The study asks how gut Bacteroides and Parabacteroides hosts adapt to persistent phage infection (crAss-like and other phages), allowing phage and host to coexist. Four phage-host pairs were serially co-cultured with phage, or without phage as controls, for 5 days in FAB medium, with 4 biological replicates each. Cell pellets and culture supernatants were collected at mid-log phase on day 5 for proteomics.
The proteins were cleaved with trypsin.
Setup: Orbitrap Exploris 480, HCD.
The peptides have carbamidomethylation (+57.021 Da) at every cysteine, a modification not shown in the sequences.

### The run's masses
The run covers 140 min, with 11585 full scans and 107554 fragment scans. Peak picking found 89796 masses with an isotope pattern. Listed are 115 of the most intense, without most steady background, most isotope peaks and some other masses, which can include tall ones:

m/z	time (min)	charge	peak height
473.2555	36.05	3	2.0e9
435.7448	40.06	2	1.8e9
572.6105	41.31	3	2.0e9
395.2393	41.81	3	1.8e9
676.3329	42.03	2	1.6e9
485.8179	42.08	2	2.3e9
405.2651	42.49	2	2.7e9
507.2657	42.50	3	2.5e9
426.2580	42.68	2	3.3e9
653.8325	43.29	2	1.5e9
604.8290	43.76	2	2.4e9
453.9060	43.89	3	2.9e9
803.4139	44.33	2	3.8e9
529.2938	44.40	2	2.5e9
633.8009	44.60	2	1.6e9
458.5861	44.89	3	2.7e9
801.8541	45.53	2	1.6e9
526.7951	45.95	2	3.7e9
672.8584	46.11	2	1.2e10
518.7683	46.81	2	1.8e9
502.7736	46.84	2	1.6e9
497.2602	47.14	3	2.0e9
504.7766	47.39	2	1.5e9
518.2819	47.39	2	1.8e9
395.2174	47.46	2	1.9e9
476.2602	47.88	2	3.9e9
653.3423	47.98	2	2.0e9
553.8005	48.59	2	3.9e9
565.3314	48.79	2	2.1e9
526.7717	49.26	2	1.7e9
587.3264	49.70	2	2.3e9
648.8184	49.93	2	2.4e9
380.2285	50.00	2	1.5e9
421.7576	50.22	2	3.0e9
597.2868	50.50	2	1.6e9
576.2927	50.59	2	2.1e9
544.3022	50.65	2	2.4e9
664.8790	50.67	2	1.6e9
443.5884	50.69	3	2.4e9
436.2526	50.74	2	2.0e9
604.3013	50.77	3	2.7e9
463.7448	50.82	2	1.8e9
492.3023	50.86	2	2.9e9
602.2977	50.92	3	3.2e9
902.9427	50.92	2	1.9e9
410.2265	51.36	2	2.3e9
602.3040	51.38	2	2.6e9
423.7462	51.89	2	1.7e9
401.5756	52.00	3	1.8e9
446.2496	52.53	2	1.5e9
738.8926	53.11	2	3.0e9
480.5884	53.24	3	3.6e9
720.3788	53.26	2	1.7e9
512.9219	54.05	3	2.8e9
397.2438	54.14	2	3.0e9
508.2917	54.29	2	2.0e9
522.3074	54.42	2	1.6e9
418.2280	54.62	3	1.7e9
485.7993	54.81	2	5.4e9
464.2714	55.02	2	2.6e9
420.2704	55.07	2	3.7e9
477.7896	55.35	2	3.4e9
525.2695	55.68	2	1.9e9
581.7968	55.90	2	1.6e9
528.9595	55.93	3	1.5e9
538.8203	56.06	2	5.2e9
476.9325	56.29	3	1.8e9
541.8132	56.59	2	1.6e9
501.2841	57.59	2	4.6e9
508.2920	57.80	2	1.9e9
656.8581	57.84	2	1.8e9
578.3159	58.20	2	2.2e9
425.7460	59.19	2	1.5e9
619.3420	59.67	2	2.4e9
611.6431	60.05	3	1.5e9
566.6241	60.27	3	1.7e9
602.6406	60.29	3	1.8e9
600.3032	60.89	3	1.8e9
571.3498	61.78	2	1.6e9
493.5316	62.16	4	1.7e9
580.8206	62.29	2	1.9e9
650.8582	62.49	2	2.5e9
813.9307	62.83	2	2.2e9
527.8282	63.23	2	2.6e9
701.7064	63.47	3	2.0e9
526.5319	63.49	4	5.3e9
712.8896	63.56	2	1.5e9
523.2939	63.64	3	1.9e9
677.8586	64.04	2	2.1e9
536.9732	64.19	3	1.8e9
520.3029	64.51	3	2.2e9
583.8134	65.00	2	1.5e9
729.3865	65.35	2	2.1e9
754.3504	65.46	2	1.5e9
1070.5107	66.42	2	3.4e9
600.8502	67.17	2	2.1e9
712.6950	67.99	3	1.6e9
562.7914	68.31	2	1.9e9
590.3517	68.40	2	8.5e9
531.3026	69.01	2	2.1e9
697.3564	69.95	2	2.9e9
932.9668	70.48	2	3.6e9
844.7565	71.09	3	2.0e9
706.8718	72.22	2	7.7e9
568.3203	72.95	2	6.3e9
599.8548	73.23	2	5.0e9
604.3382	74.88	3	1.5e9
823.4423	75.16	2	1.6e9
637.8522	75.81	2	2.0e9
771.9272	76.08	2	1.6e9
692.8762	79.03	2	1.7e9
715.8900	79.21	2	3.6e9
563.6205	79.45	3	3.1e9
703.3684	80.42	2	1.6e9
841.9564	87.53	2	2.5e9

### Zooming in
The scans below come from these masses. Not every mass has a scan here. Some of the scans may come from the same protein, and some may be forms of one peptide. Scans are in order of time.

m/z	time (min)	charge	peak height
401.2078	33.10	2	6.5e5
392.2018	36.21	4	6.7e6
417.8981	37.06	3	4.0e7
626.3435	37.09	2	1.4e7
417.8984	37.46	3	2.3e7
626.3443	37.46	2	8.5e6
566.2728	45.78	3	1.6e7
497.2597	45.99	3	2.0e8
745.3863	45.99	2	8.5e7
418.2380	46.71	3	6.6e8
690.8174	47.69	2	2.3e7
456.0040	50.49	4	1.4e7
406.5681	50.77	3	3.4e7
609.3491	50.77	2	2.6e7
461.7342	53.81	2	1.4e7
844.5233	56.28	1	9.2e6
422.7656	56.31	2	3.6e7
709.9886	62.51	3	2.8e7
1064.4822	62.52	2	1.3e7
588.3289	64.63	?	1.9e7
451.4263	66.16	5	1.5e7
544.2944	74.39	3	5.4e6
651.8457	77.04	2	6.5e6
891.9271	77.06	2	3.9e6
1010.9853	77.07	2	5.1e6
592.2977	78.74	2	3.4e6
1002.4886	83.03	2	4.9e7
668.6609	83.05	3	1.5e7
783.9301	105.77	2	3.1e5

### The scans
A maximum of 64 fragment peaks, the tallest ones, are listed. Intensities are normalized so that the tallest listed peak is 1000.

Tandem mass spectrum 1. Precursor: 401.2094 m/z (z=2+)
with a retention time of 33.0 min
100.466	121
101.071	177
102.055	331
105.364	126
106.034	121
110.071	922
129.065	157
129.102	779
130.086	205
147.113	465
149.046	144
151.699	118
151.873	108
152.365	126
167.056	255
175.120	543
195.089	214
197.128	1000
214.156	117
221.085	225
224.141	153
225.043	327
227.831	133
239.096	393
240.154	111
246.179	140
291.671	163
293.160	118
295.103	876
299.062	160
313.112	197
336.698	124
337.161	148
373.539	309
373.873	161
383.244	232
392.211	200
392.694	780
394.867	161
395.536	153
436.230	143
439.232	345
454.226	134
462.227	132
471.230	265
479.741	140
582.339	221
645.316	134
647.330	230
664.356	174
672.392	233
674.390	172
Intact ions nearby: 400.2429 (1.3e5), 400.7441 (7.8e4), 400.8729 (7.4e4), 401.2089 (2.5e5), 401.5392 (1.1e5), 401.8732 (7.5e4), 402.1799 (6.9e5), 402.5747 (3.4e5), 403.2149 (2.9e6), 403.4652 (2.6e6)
Peak labels: nothing assigned
Putative peptide: unidentified

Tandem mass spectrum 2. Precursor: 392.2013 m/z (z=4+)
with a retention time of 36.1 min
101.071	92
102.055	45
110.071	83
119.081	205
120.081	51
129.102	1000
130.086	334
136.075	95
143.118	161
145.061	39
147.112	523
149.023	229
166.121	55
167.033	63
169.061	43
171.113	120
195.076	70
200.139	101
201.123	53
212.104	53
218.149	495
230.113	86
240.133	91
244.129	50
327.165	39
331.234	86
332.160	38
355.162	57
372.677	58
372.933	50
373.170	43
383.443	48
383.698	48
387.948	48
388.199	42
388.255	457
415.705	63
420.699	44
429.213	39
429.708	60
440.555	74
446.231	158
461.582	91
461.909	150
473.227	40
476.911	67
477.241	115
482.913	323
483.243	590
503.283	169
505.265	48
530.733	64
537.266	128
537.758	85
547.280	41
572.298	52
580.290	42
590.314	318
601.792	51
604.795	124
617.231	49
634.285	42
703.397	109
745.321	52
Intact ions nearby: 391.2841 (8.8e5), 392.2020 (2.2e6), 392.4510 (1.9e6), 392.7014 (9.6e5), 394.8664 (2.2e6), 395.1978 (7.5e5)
Peak labels: nothing assigned
Putative peptide: none found

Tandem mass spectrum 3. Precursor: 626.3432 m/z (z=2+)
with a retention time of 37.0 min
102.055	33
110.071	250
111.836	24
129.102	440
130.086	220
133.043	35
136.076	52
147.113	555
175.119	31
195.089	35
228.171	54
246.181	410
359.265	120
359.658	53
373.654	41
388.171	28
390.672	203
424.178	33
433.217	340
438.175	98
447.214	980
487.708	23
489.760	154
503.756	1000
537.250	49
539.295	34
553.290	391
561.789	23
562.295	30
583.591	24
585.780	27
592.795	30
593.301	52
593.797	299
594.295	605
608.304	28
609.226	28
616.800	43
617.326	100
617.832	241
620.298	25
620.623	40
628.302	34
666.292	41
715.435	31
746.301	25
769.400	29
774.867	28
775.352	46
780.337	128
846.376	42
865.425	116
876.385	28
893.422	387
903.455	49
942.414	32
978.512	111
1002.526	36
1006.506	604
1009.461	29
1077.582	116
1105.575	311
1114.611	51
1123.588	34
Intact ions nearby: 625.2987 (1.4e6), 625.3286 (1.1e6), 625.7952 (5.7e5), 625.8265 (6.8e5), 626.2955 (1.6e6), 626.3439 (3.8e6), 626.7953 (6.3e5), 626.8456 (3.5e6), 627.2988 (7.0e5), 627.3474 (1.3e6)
Peak labels:
ion	m/z
y1	147.113
y2	246.181
y3	359.265
y6	715.435
y10	1114.611
b2	195.089
b5	537.250
b6	666.292
b7	780.337
b7++	390.672
b8	893.422
b8++	447.214
b9	1006.506
b9++	503.756
b10	1105.575
b10++	553.290
y1-H2O	129.102
y1-NH3	130.086
y2-H2O	228.171
a8	865.425
a9	978.512
a10	1077.582
prec-NH3++	617.832
imm E	102.055
imm H	110.071
Putative peptide: HGARDENILVK [0.99]

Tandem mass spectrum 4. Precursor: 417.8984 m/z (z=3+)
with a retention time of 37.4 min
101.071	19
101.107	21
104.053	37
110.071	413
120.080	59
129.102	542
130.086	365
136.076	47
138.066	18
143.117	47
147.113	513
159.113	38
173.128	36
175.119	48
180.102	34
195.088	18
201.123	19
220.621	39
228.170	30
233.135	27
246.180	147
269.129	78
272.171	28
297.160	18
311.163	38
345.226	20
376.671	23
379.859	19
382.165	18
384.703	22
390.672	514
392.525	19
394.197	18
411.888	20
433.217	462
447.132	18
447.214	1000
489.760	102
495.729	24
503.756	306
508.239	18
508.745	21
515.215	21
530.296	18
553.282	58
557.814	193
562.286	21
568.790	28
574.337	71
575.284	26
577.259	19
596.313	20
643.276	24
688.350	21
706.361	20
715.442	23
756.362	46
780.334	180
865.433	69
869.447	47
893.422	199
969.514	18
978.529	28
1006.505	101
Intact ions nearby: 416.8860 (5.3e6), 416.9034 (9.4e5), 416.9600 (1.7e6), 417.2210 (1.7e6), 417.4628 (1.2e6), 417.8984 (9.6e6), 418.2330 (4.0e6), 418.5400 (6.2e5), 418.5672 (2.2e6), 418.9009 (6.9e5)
The same neutral mass as scan 3, at another charge and at about the same time. Recurring here: scan 3's b7, b7++, b8, b8++, b9, b9++, y1 and y2.
Peak labels:
ion	m/z
y1	147.113
y2	246.180
y10++	557.814
b2	195.088
b5++	269.129
b7	780.334
b7++	390.672
b8	893.422
b8++	447.214
b9	1006.505
b9++	503.756
y1-H2O	129.102
y1-NH3	130.086
y2-H2O	228.170
imm K	101.107
imm H	110.071
Putative peptide: HGARDENILVK [0.99]

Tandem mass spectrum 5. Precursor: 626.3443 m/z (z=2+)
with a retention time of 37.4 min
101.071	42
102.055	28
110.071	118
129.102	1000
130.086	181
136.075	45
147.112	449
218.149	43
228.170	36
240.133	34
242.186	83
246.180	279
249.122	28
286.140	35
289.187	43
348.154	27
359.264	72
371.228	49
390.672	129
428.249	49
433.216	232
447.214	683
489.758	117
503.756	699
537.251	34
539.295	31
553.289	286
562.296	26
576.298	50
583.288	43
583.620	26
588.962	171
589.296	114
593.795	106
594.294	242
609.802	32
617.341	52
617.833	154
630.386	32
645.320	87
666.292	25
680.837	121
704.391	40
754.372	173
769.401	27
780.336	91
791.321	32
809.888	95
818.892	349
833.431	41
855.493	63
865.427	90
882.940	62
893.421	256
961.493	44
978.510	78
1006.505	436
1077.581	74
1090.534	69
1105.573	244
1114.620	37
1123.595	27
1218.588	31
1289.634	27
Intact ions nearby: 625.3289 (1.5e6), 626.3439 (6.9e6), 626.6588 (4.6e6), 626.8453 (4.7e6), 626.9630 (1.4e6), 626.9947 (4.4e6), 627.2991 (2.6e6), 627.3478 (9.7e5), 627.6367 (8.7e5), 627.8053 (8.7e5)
The same neutral mass as scan 4, at another charge and at about the same time. The peaks in common include scan 4's b7, b7++, b8, b8++, b9, b9++, y1 and y2.
Peak labels:
ion	m/z
y1	147.112
y2	246.180
y3	359.264
y10	1114.620
b5	537.251
b6	666.292
b7	780.336
b7++	390.672
b8	893.421
b8++	447.214
b9	1006.505
b9++	503.756
b10	1105.573
b10++	553.289
y1-H2O	129.102
y1-NH3	130.086
y2-H2O	228.170
a8	865.427
a9	978.510
a10	1077.581
prec-H2O++	617.341
prec-NH3++	617.833
imm E	102.055
imm H	110.071
Putative peptide: HGARDENILVK [0.99]
Likely also present: IKEFAAQEQEKSAEAAK (3+, m/z 626.66): y2 218.149, b2 242.186, y3 289.187, b3 371.228, y6 576.298, y7 704.391, y8 833.431, y9 961.493, y10 1090.534, y11 1218.588, y12 1289.634

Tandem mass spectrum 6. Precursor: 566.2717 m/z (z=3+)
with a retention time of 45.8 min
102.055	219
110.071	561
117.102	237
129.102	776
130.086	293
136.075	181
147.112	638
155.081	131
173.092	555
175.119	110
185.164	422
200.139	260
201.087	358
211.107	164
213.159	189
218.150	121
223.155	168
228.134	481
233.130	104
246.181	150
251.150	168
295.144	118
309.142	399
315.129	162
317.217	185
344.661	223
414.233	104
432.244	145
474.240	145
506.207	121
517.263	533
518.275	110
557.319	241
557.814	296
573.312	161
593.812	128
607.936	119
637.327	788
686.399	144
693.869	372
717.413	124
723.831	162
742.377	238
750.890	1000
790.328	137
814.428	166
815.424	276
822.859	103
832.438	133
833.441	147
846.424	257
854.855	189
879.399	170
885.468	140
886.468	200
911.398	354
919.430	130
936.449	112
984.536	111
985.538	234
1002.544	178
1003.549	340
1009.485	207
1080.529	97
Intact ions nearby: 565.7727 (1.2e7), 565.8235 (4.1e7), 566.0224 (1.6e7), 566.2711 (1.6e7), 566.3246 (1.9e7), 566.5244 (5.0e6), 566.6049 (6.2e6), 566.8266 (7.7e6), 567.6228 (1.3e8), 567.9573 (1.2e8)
Peak labels:
ion	m/z
y1	175.119
y4	474.240
y5	573.312
y6	686.399
y7	846.424
y8	1009.485
y9	1080.529
y13++	723.831
b2	251.150
b6++	309.142
b7++	344.661
b9++	506.207
a2	223.155
imm H	110.071
imm Y	136.075
Putative peptide: HLGN[Deamidated]GHAYCLVNGQR [0.95]

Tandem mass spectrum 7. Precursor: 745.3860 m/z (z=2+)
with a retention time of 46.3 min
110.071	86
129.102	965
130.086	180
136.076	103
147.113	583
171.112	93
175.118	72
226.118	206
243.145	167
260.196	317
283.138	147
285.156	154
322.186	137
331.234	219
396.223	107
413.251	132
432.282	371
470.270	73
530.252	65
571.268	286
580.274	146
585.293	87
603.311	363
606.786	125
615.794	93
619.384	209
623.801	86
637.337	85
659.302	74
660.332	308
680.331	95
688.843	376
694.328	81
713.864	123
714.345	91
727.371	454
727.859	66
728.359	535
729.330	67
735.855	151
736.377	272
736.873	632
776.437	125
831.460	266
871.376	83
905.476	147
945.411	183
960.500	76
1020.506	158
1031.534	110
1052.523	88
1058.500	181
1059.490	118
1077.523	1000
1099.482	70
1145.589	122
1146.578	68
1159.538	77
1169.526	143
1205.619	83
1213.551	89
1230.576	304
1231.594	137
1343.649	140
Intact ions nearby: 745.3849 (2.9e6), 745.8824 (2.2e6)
Peak labels:
ion	m/z
y1	147.113
y2	260.196
y3	331.234
y4	432.282
y7	776.437
y8	905.476
y9	1020.506
y10	1077.523
y11	1205.619
y11++	603.311
y12++	660.332
y13++	688.843
b2	171.112
b3	285.156
b4	413.251
b5	470.270
b6	585.293
b7	714.345
b9	945.411
b10	1058.500
b11	1159.538
b11++	580.274
b12	1230.576
b12++	615.794
b13	1343.649
y1-H2O	129.102
y1-NH3	130.086
y13-NH3++	680.331
b4-NH3	396.223
b11-H2O++	571.268
b12-NH3	1213.551
b12-H2O++	606.786
prec-H2O++	736.377
prec-NH3++	736.873
int. NK	243.145
Putative peptide: LGNKGDECAITAIK [0.99]
Likely also present: TDKNAEPDPVYIK (2+, m/z 745.38): y5 619.384, b6 659.302, y7 831.460, b8 871.376, y8 960.500, y9 1031.534, y10 1145.589

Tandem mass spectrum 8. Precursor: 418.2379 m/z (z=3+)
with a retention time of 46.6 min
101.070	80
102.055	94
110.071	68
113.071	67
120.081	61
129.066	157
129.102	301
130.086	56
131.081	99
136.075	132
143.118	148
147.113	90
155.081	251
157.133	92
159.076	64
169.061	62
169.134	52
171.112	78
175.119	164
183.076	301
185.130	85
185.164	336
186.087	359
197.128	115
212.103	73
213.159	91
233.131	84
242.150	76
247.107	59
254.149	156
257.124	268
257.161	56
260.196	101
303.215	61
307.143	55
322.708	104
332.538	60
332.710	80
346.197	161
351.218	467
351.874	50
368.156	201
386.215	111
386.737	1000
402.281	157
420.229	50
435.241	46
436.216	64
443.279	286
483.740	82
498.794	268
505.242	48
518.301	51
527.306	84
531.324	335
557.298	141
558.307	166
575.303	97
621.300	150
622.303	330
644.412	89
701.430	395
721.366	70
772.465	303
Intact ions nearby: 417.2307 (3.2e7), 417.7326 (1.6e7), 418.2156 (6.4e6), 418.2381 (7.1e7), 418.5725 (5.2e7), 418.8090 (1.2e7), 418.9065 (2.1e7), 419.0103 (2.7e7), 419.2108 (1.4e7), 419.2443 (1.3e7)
Peak labels:
ion	m/z
y1	175.119
y2	303.215
y3	402.281
y5	644.412
y5++	322.708
y6	772.465
y6++	386.737
imm Q	101.070
imm E	102.055
imm F	120.081
imm Y	136.075
Putative peptide: AFVYQELVKR [0.50]

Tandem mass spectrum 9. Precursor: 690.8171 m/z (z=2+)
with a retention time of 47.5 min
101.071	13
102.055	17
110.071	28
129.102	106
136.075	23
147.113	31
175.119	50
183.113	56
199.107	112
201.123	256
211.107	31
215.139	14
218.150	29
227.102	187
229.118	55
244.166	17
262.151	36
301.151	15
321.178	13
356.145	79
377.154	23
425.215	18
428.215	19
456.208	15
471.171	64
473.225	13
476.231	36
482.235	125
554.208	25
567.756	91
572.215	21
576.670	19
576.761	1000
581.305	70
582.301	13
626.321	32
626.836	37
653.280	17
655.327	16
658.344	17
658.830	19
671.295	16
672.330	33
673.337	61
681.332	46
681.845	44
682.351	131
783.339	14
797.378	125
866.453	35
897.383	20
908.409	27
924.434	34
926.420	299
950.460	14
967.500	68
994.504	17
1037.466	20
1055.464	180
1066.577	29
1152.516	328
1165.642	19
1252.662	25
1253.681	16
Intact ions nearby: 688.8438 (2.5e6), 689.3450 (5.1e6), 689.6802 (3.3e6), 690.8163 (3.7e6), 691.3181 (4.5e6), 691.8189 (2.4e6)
Peak labels:
ion	m/z
y1	175.119
y2	262.151
y3	425.215
y4	482.235
y5	581.305
y6	682.351
y7	797.378
y8	926.420
y9	1055.464
y10	1152.516
y10++	576.761
b2	229.118
y8-H2O	908.409
y10-H2O++	567.756
b2-H2O	211.107
a1	102.055
a2	201.123
int. PE-CO	199.107
int. PE	227.102
int. PEE	356.145
int. PEED	471.171
int. PEEDT	572.215
imm Y	136.075
Putative peptide: EVPEEDTVGYSR [0.99]
Likely also present: KSVVTGVEMFRK (2+, m/z 690.89): y1 147.113, y7 866.453, y8 967.500, y9 1066.577, y10 1165.642, y11 1252.662

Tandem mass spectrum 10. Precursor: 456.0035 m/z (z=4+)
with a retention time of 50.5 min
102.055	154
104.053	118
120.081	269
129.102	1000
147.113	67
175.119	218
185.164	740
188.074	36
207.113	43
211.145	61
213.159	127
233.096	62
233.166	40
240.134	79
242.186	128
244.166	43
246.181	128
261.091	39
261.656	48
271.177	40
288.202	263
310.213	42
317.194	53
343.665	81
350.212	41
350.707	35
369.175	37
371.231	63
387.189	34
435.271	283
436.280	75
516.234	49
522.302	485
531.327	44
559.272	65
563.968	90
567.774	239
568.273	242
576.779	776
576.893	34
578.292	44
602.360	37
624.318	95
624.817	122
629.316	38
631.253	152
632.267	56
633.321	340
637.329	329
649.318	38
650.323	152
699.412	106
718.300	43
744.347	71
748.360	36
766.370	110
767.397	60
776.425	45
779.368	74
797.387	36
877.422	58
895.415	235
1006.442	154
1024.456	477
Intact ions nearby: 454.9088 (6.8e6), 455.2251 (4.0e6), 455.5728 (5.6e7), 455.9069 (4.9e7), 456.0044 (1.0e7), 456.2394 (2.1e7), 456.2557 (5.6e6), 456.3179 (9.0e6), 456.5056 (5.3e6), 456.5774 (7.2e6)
Peak labels:
ion	m/z
y1	175.119
y3	317.194
y5	531.327
y6	602.360
y7	699.412
y7++	350.212
y14++	776.425
y14-H2O++	767.397
b12-NH3++	637.329
a3	242.186
imm E	102.055
Putative peptide: IGVLTDREHTPATIAAR [0.90]
Likely also present: VIKEEEDSFLR (3+, m/z 455.57): b2 213.159, y2 288.202, y3 435.271, y4 522.302, y6 766.370, y7 895.415, y8 1024.456

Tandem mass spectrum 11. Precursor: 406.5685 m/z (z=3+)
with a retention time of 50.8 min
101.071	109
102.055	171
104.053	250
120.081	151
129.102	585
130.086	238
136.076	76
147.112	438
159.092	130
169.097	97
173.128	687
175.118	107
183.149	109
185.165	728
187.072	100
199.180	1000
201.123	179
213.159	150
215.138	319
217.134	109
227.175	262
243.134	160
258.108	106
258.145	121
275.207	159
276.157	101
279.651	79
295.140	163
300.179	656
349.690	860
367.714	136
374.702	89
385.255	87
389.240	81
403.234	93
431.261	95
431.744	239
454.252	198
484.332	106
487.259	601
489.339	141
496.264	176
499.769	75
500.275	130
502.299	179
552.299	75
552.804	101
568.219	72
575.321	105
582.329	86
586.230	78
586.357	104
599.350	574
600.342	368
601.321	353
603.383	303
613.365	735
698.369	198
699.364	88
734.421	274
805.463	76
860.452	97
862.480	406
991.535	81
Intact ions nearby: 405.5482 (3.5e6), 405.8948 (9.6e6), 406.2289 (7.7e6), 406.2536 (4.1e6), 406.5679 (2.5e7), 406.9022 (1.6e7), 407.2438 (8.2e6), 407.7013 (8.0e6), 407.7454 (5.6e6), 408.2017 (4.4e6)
Peak labels:
ion	m/z
y1	147.112
y2	275.207
y4	489.339
y5	603.383
y6	734.421
y6++	367.714
y7	805.463
y7++	403.234
y8	862.480
y8++	431.744
y9++	496.264
y10++	552.804
b2	227.175
y1-H2O	129.102
y1-NH3	130.086
y5-NH3	586.357
y9-H2O++	487.259
a2	199.180
int. EGA	258.108
imm E	102.055
imm M	104.053
Putative peptide: LLEGAMNTLKK [0.99]

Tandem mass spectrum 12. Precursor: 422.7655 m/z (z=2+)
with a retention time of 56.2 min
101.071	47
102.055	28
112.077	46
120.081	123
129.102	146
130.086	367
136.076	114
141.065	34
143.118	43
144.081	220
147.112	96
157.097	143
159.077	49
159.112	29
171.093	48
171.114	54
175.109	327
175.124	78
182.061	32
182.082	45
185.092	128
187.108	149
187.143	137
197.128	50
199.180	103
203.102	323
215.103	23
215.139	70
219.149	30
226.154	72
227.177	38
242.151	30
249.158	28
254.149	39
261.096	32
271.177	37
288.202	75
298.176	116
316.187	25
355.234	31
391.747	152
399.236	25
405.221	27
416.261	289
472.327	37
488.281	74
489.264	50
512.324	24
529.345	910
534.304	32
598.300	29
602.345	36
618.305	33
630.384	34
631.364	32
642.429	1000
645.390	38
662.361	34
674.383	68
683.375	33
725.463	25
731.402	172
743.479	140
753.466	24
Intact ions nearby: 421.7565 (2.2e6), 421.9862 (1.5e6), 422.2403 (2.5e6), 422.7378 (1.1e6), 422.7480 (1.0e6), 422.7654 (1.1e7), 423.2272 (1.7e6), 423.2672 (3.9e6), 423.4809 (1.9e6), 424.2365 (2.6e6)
Peak labels:
ion	m/z
y2	288.202
y3	416.261
y4	529.345
y5	642.429
y6	743.479
b2	203.102
b3	316.187
y2-NH3	271.177
y3-NH3	399.236
y4-NH3	512.324
y6-H2O	725.463
b2-H2O	185.092
b3-H2O	298.176
a2	175.109
int. TI-CO	187.143
int. TI-H2O	197.128
int. IL-CO	199.180
int. TI	215.139
int. IL	227.177
int. LQ	242.151
int. ILQ	355.234
imm Q	101.071
Putative peptide: TTILQIR [0.99]

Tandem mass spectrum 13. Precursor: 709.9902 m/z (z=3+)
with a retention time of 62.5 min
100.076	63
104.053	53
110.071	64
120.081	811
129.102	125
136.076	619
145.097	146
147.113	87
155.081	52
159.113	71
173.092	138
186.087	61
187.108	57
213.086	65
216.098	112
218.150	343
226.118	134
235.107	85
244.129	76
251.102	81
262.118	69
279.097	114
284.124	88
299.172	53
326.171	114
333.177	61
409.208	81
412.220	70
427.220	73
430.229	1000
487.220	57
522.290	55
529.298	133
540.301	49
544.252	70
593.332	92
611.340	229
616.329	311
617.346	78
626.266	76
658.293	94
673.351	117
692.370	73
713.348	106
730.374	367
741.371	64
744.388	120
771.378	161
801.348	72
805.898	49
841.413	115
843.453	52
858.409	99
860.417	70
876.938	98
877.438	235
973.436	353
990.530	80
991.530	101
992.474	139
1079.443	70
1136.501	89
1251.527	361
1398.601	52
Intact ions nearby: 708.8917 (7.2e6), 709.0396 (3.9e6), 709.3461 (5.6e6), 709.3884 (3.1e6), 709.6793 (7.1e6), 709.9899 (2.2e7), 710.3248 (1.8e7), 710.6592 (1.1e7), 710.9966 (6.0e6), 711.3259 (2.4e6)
Peak labels:
ion	m/z
y1	147.113
y2	218.150
y3	333.177
y4	430.229
y5	529.298
y6	616.329
y7	730.374
y8	877.438
y9	992.474
b2	173.092
b3	244.129
b5	544.252
b6	658.293
b7	771.378
b8	858.409
b9	973.436
b9++	487.220
b10	1136.501
b11	1251.527
b11++	626.266
b12	1398.601
y1-H2O	129.102
y4-H2O	412.220
y7-NH3	713.348
y8-NH3	860.417
b2-H2O	155.081
b3-H2O	226.118
a2	145.097
int. PD	213.086
int. AY	235.107
int. DY-CO	251.102
int. FN	262.118
int. DY	279.097
int. PDA	284.124
imm H	110.071
imm F	120.081
imm Y	136.076
Putative peptide: ATAYHNLSDYDFNSVPDAK [0.99]
Likely also present: VSGMAAEGGNYVFVAPDKEGK (3+, m/z 709.34): b2 187.108, y6 673.351, y7 744.388, y8 843.453, y9 990.530

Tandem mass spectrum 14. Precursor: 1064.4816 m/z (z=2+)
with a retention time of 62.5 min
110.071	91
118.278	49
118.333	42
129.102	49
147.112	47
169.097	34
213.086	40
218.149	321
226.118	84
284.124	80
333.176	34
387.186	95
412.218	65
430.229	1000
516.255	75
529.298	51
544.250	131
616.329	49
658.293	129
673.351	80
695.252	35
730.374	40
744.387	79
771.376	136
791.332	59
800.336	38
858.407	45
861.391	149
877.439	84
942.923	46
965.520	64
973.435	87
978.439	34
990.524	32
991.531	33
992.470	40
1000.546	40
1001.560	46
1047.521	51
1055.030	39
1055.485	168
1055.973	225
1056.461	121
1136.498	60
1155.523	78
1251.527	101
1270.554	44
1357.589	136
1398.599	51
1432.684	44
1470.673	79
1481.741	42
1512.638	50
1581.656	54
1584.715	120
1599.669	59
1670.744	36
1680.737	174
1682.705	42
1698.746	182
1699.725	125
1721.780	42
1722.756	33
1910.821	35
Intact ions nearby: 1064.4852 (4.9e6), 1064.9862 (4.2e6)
Same neutral mass as scan 13, in a different charge state and at about the same time. Shared peaks include that scan's y2, y3, y4, y5, y6, y7, y8 and y9.
Peak labels:
ion	m/z
y1	147.112
y2	218.149
y3	333.176
y4	430.229
y5	529.298
y6	616.329
y7	730.374
y8	877.439
y9	992.470
y10	1155.523
y11	1270.554
y12	1357.589
y13	1470.673
y14	1584.715
y15	1721.780
y15++	861.391
y16++	942.923
y17++	978.439
b5	544.250
b6	658.293
b7	771.376
b8	858.407
b9	973.435
b10	1136.498
b11	1251.527
b12	1398.599
b13	1512.638
b14	1599.669
b14++	800.336
b15	1698.746
b17	1910.821
y1-H2O	129.102
y4-H2O	412.218
b3-H2O	226.118
b14-H2O	1581.656
b14-H2O++	791.332
b15-H2O	1680.737
a5	516.255
a15	1670.744
prec-H2O++	1055.485
prec-NH3++	1055.973
int. PD	213.086
int. PDA	284.124
imm H	110.071
Putative peptide: ATAYHNLSDYDFNSVPDAK [0.99]

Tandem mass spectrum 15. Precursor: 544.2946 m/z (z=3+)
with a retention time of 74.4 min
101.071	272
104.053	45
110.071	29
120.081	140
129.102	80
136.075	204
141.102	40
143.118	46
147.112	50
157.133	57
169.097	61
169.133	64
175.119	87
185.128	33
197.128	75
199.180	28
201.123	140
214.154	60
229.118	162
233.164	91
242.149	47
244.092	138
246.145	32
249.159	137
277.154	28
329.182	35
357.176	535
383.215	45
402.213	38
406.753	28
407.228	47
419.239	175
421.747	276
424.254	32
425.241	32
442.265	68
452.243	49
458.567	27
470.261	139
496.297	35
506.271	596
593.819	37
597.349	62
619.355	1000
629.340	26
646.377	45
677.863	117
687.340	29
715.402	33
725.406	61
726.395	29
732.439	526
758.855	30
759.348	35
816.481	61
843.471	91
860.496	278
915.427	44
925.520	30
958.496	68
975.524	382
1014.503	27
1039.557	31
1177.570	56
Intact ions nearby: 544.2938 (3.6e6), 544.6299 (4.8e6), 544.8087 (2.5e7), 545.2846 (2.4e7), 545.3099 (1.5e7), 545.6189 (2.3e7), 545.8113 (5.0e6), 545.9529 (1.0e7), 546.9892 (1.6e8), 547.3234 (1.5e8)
Peak labels:
ion	m/z
y1	175.119
y3	383.215
y4	496.297
y5	597.349
y6	725.406
y8	925.520
y9	1039.557
y10++	593.819
y11++	629.340
y12++	677.863
y12+++	452.243
b2	277.154
a2	249.159
imm Q	101.071
imm H	110.071
imm F	120.081
imm Y	136.075
Putative peptide: LYPAFNSLQTLAHR [0.90]
Likely also present: IDQIISPFR (2+, m/z 544.81): b2 229.118, b3 357.176, y3 419.239, b4 470.261, y4 506.271, y5 619.355, y6 732.439, y7 860.496, y8 975.524

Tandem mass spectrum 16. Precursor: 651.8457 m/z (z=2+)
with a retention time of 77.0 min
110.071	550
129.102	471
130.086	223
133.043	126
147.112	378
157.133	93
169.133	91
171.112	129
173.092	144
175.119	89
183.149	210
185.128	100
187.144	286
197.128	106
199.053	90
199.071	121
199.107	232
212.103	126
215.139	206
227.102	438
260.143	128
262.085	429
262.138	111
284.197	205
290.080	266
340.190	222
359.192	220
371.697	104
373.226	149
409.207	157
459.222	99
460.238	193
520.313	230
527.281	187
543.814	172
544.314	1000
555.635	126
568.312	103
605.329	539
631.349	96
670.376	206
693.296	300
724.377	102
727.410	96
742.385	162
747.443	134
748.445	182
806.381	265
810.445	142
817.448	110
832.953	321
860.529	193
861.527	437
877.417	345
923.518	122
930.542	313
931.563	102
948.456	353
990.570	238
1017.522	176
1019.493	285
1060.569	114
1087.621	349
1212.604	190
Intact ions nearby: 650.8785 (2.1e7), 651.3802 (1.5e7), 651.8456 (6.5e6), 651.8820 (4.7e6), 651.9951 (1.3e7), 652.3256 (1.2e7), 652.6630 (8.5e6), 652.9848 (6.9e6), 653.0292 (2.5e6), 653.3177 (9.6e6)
Peak labels:
ion	m/z
y1	175.119
y6	693.296
y7	806.381
y8	877.417
y9	948.456
y10	1019.493
b2	171.112
b3	284.197
y7-CH4SO	742.385
Putative peptide: GLIAAALANM[Oxidation]GER [0.85]; GLLAAAISNMGER [0.05]

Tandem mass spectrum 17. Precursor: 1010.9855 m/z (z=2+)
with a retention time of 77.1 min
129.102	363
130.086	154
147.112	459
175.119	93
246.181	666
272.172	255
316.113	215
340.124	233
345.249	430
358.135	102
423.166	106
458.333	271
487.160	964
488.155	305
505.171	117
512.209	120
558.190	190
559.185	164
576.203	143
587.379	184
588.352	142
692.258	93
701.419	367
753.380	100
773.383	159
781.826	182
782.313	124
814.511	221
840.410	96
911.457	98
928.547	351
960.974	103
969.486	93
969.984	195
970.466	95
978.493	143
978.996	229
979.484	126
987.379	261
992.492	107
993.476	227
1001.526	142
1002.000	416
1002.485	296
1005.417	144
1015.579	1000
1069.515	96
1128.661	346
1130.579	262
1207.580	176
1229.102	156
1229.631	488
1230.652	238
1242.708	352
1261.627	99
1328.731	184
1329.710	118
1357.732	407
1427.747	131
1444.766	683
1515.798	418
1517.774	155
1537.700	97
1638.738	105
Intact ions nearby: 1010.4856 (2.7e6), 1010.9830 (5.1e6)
Peak labels:
ion	m/z
y1	147.112
y2	246.181
y3	345.249
y4	458.333
y5	587.379
y6	701.419
y7	814.511
y8	928.547
y9	1015.579
y10	1128.661
y11	1242.708
y12	1357.732
y13	1444.766
y14	1515.798
b4	358.135
b5	505.171
b6	576.203
y1-H2O	129.102
y1-NH3	130.086
y13-NH3	1427.747
b4-H2O	340.124
b5-H2O	487.160
b6-CH4SO	512.209
b6-NH3	559.185
b10-H2O	987.379
prec-CH4SO++	978.493
prec-CH4SO++ isotope	978.996
Putative peptide: EGGNM[Oxidation]ASDNLSNLNELVVK picked at isotope +1 [0.90]

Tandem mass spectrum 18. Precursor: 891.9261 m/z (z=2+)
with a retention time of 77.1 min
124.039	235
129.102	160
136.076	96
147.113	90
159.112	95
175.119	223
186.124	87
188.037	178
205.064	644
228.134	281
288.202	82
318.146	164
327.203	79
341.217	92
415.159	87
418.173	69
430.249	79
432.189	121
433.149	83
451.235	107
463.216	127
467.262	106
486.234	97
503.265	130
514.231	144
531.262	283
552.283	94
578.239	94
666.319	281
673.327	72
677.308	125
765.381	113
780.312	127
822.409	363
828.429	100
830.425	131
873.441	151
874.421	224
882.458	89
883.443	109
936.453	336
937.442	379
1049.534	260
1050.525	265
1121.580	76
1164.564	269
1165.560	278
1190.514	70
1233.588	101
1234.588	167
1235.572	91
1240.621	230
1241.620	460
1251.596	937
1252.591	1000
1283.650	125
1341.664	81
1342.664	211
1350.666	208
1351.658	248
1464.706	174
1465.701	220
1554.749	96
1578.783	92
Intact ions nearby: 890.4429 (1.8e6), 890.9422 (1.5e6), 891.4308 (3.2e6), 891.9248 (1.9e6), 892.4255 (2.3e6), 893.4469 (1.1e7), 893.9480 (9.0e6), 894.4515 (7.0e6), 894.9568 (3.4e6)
Peak labels: nothing assigned
Putative peptide: unassigned
Seems to contain ions of: GM[Oxidation]LNVSDLNGVNTFER (2+, m/z 891.43): y1 175.119, b2 205.064, b3 318.146, b4 432.189, b5 531.262, y5 666.319, y7 822.409, y8 936.453, y9 1049.534, y10 1164.564, y11 1251.596, y12 1350.666, y13 1464.706

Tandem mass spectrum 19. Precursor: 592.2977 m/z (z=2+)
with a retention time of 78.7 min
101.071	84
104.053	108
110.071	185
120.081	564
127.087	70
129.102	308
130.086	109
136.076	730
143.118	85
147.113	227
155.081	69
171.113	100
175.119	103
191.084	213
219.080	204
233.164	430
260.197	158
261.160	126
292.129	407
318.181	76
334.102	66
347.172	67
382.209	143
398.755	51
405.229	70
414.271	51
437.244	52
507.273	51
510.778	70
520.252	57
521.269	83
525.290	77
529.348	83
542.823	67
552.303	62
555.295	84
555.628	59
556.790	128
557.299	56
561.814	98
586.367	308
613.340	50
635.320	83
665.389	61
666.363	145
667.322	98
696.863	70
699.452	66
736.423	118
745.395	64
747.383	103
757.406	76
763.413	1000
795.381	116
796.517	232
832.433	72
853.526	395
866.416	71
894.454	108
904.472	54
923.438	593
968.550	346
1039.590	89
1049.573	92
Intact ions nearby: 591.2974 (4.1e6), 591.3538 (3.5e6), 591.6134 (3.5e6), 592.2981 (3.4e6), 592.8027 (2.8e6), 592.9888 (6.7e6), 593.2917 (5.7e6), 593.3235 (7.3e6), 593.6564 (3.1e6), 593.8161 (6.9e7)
Peak labels:
ion	m/z
y1	175.119
y3	405.229
y4	520.252
y5	667.322
y6	795.381
y7	866.416
y8	923.438
b2	261.160
b3	318.181
a2	233.164
int. AQF	347.172
imm Q	101.071
imm M	104.053
imm F	120.081
Putative peptide: FLGAQFDMVR [0.99]
Likely also present: LGLTKEDFHAIYELK (3+, m/z 592.99): y1 147.113, b2 171.113, y2 260.197, y4 552.303, y5 665.389, y6 736.423, b7 757.406, b8 904.472

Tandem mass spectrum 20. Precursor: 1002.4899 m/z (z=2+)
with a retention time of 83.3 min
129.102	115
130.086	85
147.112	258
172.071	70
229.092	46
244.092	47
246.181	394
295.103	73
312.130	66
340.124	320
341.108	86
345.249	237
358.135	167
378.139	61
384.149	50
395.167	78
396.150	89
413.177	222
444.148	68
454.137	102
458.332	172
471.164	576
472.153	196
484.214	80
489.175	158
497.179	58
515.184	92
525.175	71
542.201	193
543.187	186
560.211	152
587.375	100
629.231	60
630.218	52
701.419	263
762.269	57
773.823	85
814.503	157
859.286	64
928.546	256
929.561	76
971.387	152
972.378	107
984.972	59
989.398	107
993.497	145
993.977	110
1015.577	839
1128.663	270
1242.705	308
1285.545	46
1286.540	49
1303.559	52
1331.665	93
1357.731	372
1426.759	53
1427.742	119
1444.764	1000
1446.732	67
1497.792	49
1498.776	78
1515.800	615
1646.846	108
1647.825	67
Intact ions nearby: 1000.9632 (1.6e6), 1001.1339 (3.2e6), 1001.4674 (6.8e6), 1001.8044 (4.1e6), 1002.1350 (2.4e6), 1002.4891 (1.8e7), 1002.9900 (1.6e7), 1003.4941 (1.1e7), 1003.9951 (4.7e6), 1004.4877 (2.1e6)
Peak labels:
ion	m/z
y1	147.112
y2	246.181
y3	345.249
y4	458.332
y5	587.375
y6	701.419
y7	814.503
y8	928.546
y9	1015.577
y10	1128.663
y11	1242.705
y12	1357.731
y13	1444.764
y14	1515.800
y15	1646.846
b3	244.092
b4	358.135
b5	489.175
b6	560.211
b8	762.269
b10	989.398
b13	1303.559
y1-H2O	129.102
y1-NH3	130.086
y13-H2O	1426.759
y13-NH3	1427.742
y14-H2O	1497.792
y14-NH3	1498.776
b4-H2O	340.124
b4-NH3	341.108
b5-H2O	471.164
b5-NH3	472.153
b6-H2O	542.201
b6-NH3	543.187
b7-H2O	629.231
b7-NH3	630.218
b9-NH3	859.286
b10-H2O	971.387
b10-NH3	972.378
b13-H2O	1285.545
b13-NH3	1286.540
prec-NH3++	993.977
int. GN	172.071
int. GGN	229.092
Putative peptide: EGGNMASDNLSNLNELVVK [0.99]

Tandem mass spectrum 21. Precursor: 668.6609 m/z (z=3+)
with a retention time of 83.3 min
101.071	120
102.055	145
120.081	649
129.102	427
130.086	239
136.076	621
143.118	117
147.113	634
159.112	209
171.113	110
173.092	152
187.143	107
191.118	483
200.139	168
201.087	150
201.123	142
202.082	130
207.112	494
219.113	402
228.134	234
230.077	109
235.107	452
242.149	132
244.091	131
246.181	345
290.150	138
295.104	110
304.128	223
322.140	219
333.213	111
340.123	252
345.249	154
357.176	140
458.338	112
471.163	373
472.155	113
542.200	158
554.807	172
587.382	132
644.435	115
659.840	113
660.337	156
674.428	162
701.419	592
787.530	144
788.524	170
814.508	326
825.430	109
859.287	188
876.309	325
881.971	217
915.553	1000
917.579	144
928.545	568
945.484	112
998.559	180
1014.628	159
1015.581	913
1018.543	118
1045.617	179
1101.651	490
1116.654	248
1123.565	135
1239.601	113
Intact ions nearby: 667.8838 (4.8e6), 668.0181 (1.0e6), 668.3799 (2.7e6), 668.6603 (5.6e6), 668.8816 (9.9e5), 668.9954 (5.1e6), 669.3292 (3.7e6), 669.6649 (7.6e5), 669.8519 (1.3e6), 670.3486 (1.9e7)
The same neutral mass as scan 20, at another charge and at about the same time. The peaks in common include that scan's y2, y3, y4, y5, y6, y7, y8 and y9.
Peak labels:
ion	m/z
y1	147.113
y2	246.181
y3	345.249
y4	458.338
y5	587.382
y6	701.419
y7	814.508
y8	928.545
y9	1015.581
b3	244.091
b9	876.309
y1-H2O	129.102
y1-NH3	130.086
y9-NH3	998.559
b4-H2O	340.123
b5-H2O	471.163
b5-NH3	472.155
b6-H2O	542.200
b9-NH3	859.287
a1	102.055
int. LNE	357.176
Putative peptide: EGGNMASDNLSNLNELVVK [0.99]

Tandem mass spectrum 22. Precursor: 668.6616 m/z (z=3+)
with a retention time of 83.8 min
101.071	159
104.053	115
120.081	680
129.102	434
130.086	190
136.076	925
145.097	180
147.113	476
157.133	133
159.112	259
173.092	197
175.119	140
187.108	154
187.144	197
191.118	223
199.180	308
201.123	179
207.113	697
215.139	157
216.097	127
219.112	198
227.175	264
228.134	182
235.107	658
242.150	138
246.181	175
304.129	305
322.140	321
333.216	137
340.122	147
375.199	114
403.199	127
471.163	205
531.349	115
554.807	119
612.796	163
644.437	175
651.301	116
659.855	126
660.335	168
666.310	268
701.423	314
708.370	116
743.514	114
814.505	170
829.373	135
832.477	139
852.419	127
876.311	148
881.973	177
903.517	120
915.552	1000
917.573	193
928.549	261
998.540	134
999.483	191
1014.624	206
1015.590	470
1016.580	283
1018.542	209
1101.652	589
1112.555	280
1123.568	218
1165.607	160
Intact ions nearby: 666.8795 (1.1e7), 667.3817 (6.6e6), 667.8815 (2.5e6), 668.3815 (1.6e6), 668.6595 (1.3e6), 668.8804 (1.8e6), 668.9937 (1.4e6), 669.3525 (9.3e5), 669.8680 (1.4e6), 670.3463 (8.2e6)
The same precursor as scan 21 and at about the same time. The peaks in common include that scan's b9, y1, y2, y6, y7, y8 and y9.
Peak labels:
ion	m/z
y1	147.113
y2	246.181
y6	701.423
y7	814.505
y8	928.549
y9	1015.590
b9	876.311
y1-H2O	129.102
y1-NH3	130.086
y9-NH3	998.540
b4-H2O	340.122
b5-H2O	471.163
a3	216.097
imm M	104.053
Putative peptide: EGGNMASDNLSNLNELVVK [0.90]

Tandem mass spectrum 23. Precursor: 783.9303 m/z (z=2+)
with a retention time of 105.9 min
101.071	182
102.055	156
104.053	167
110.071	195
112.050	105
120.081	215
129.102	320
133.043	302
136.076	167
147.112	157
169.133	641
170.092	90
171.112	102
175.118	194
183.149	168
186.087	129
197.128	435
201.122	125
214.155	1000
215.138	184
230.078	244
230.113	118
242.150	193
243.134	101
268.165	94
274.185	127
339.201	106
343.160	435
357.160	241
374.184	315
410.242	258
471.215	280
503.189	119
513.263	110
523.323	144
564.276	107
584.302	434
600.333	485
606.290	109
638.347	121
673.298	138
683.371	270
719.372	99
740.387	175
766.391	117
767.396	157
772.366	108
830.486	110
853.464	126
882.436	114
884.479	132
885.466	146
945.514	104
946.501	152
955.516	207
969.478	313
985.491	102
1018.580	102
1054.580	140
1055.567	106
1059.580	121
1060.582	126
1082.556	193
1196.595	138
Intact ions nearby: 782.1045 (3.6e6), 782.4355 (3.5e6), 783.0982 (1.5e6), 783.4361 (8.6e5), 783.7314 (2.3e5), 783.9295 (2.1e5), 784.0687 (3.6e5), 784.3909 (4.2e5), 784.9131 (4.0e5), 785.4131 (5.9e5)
Peak labels: nothing assigned
Putative peptide: unassigned

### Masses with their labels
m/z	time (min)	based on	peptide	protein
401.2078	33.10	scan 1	unknown	-
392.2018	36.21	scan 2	unknown	-
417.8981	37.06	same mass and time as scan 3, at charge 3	HGARDENILVK	ribH
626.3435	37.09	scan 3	HGARDENILVK	ribH
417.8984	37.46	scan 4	HGARDENILVK	ribH
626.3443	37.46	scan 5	HGARDENILVK	ribH
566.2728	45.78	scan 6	HLGN[Deamidated]GHAYCLVNGQR	Alanine racemase (A0A3E4KTX7)
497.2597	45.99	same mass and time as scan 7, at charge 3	LGNKGDECAITAIK	ribH
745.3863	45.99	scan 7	LGNKGDECAITAIK	ribH
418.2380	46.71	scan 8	AFVYQELVKR (uncertain)	RagB/SusD family nutrient uptake outer membrane protein (A0A679H5W9), if the peptide is right
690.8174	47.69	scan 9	EVPEEDTVGYSR	Alanine racemase (A0A3E4KTX7)
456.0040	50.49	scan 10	IGVLTDREHTPATIAAR	Precorrin-6y C5,15-methyltransferase (Decarboxylating), CbiE subunit (A0A139LPQ5)
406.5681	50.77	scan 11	LLEGAMNTLKK	ribH
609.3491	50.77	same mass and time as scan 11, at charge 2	LLEGAMNTLKK	ribH
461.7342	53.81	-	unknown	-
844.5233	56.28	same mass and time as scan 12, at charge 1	TTILQIR	Alanine racemase (A0A3E4KTX7)
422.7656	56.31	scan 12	TTILQIR	Alanine racemase (A0A3E4KTX7)
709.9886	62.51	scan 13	ATAYHNLSDYDFNSVPDAK	ribH
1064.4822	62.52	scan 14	ATAYHNLSDYDFNSVPDAK	ribH
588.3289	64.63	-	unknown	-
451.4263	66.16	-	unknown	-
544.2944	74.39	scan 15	LYPAFNSLQTLAHR	Precorrin-6y C5,15-methyltransferase (Decarboxylating), CbiE subunit (A0A139LPQ5)
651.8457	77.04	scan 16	GLIAAALANM[Oxidation]GER	-
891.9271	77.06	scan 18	unknown	-
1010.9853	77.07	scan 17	EGGNM[Oxidation]ASDNLSNLNELVVK picked at isotope +1	a variant or close relative of MFS transporter (A0A412Y4Q2)
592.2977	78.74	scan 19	FLGAQFDMVR	Alanine racemase (A0A3E4KTX7)
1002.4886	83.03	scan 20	EGGNMASDNLSNLNELVVK	a variant or close relative of MFS transporter (A0A412Y4Q2)
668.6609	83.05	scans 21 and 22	EGGNMASDNLSNLNELVVK	a variant or close relative of MFS transporter (A0A412Y4Q2)
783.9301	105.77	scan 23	unknown	-

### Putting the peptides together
- Scans 3, 4, 5, 7, 11, 13 and 14: 4 peptides of 6,7-dimethyl-8-ribityllumazine synthase (ribH, A0A139LV56, Bacteroides intestinalis). These scans cover residues 2-20, 39-60 and 141-154 of its 164 residues.
- Scans 6, 9, 12 and 19: 4 peptides of Alanine racemase (DWZ32_10045, A0A3E4KTX7, Bacteroides intestinalis). These scans cover residues 688-697, 721-739 and 763-777 of its 842 residues.
- Scans 10 and 15: 2 peptides of Precorrin-6y C5,15-methyltransferase (Decarboxylating), CbiE subunit (HMPREF2531_01371, A0A139LPQ5, Bacteroides intestinalis). These scans cover residues 110-123 and 155-171 of its 444 residues.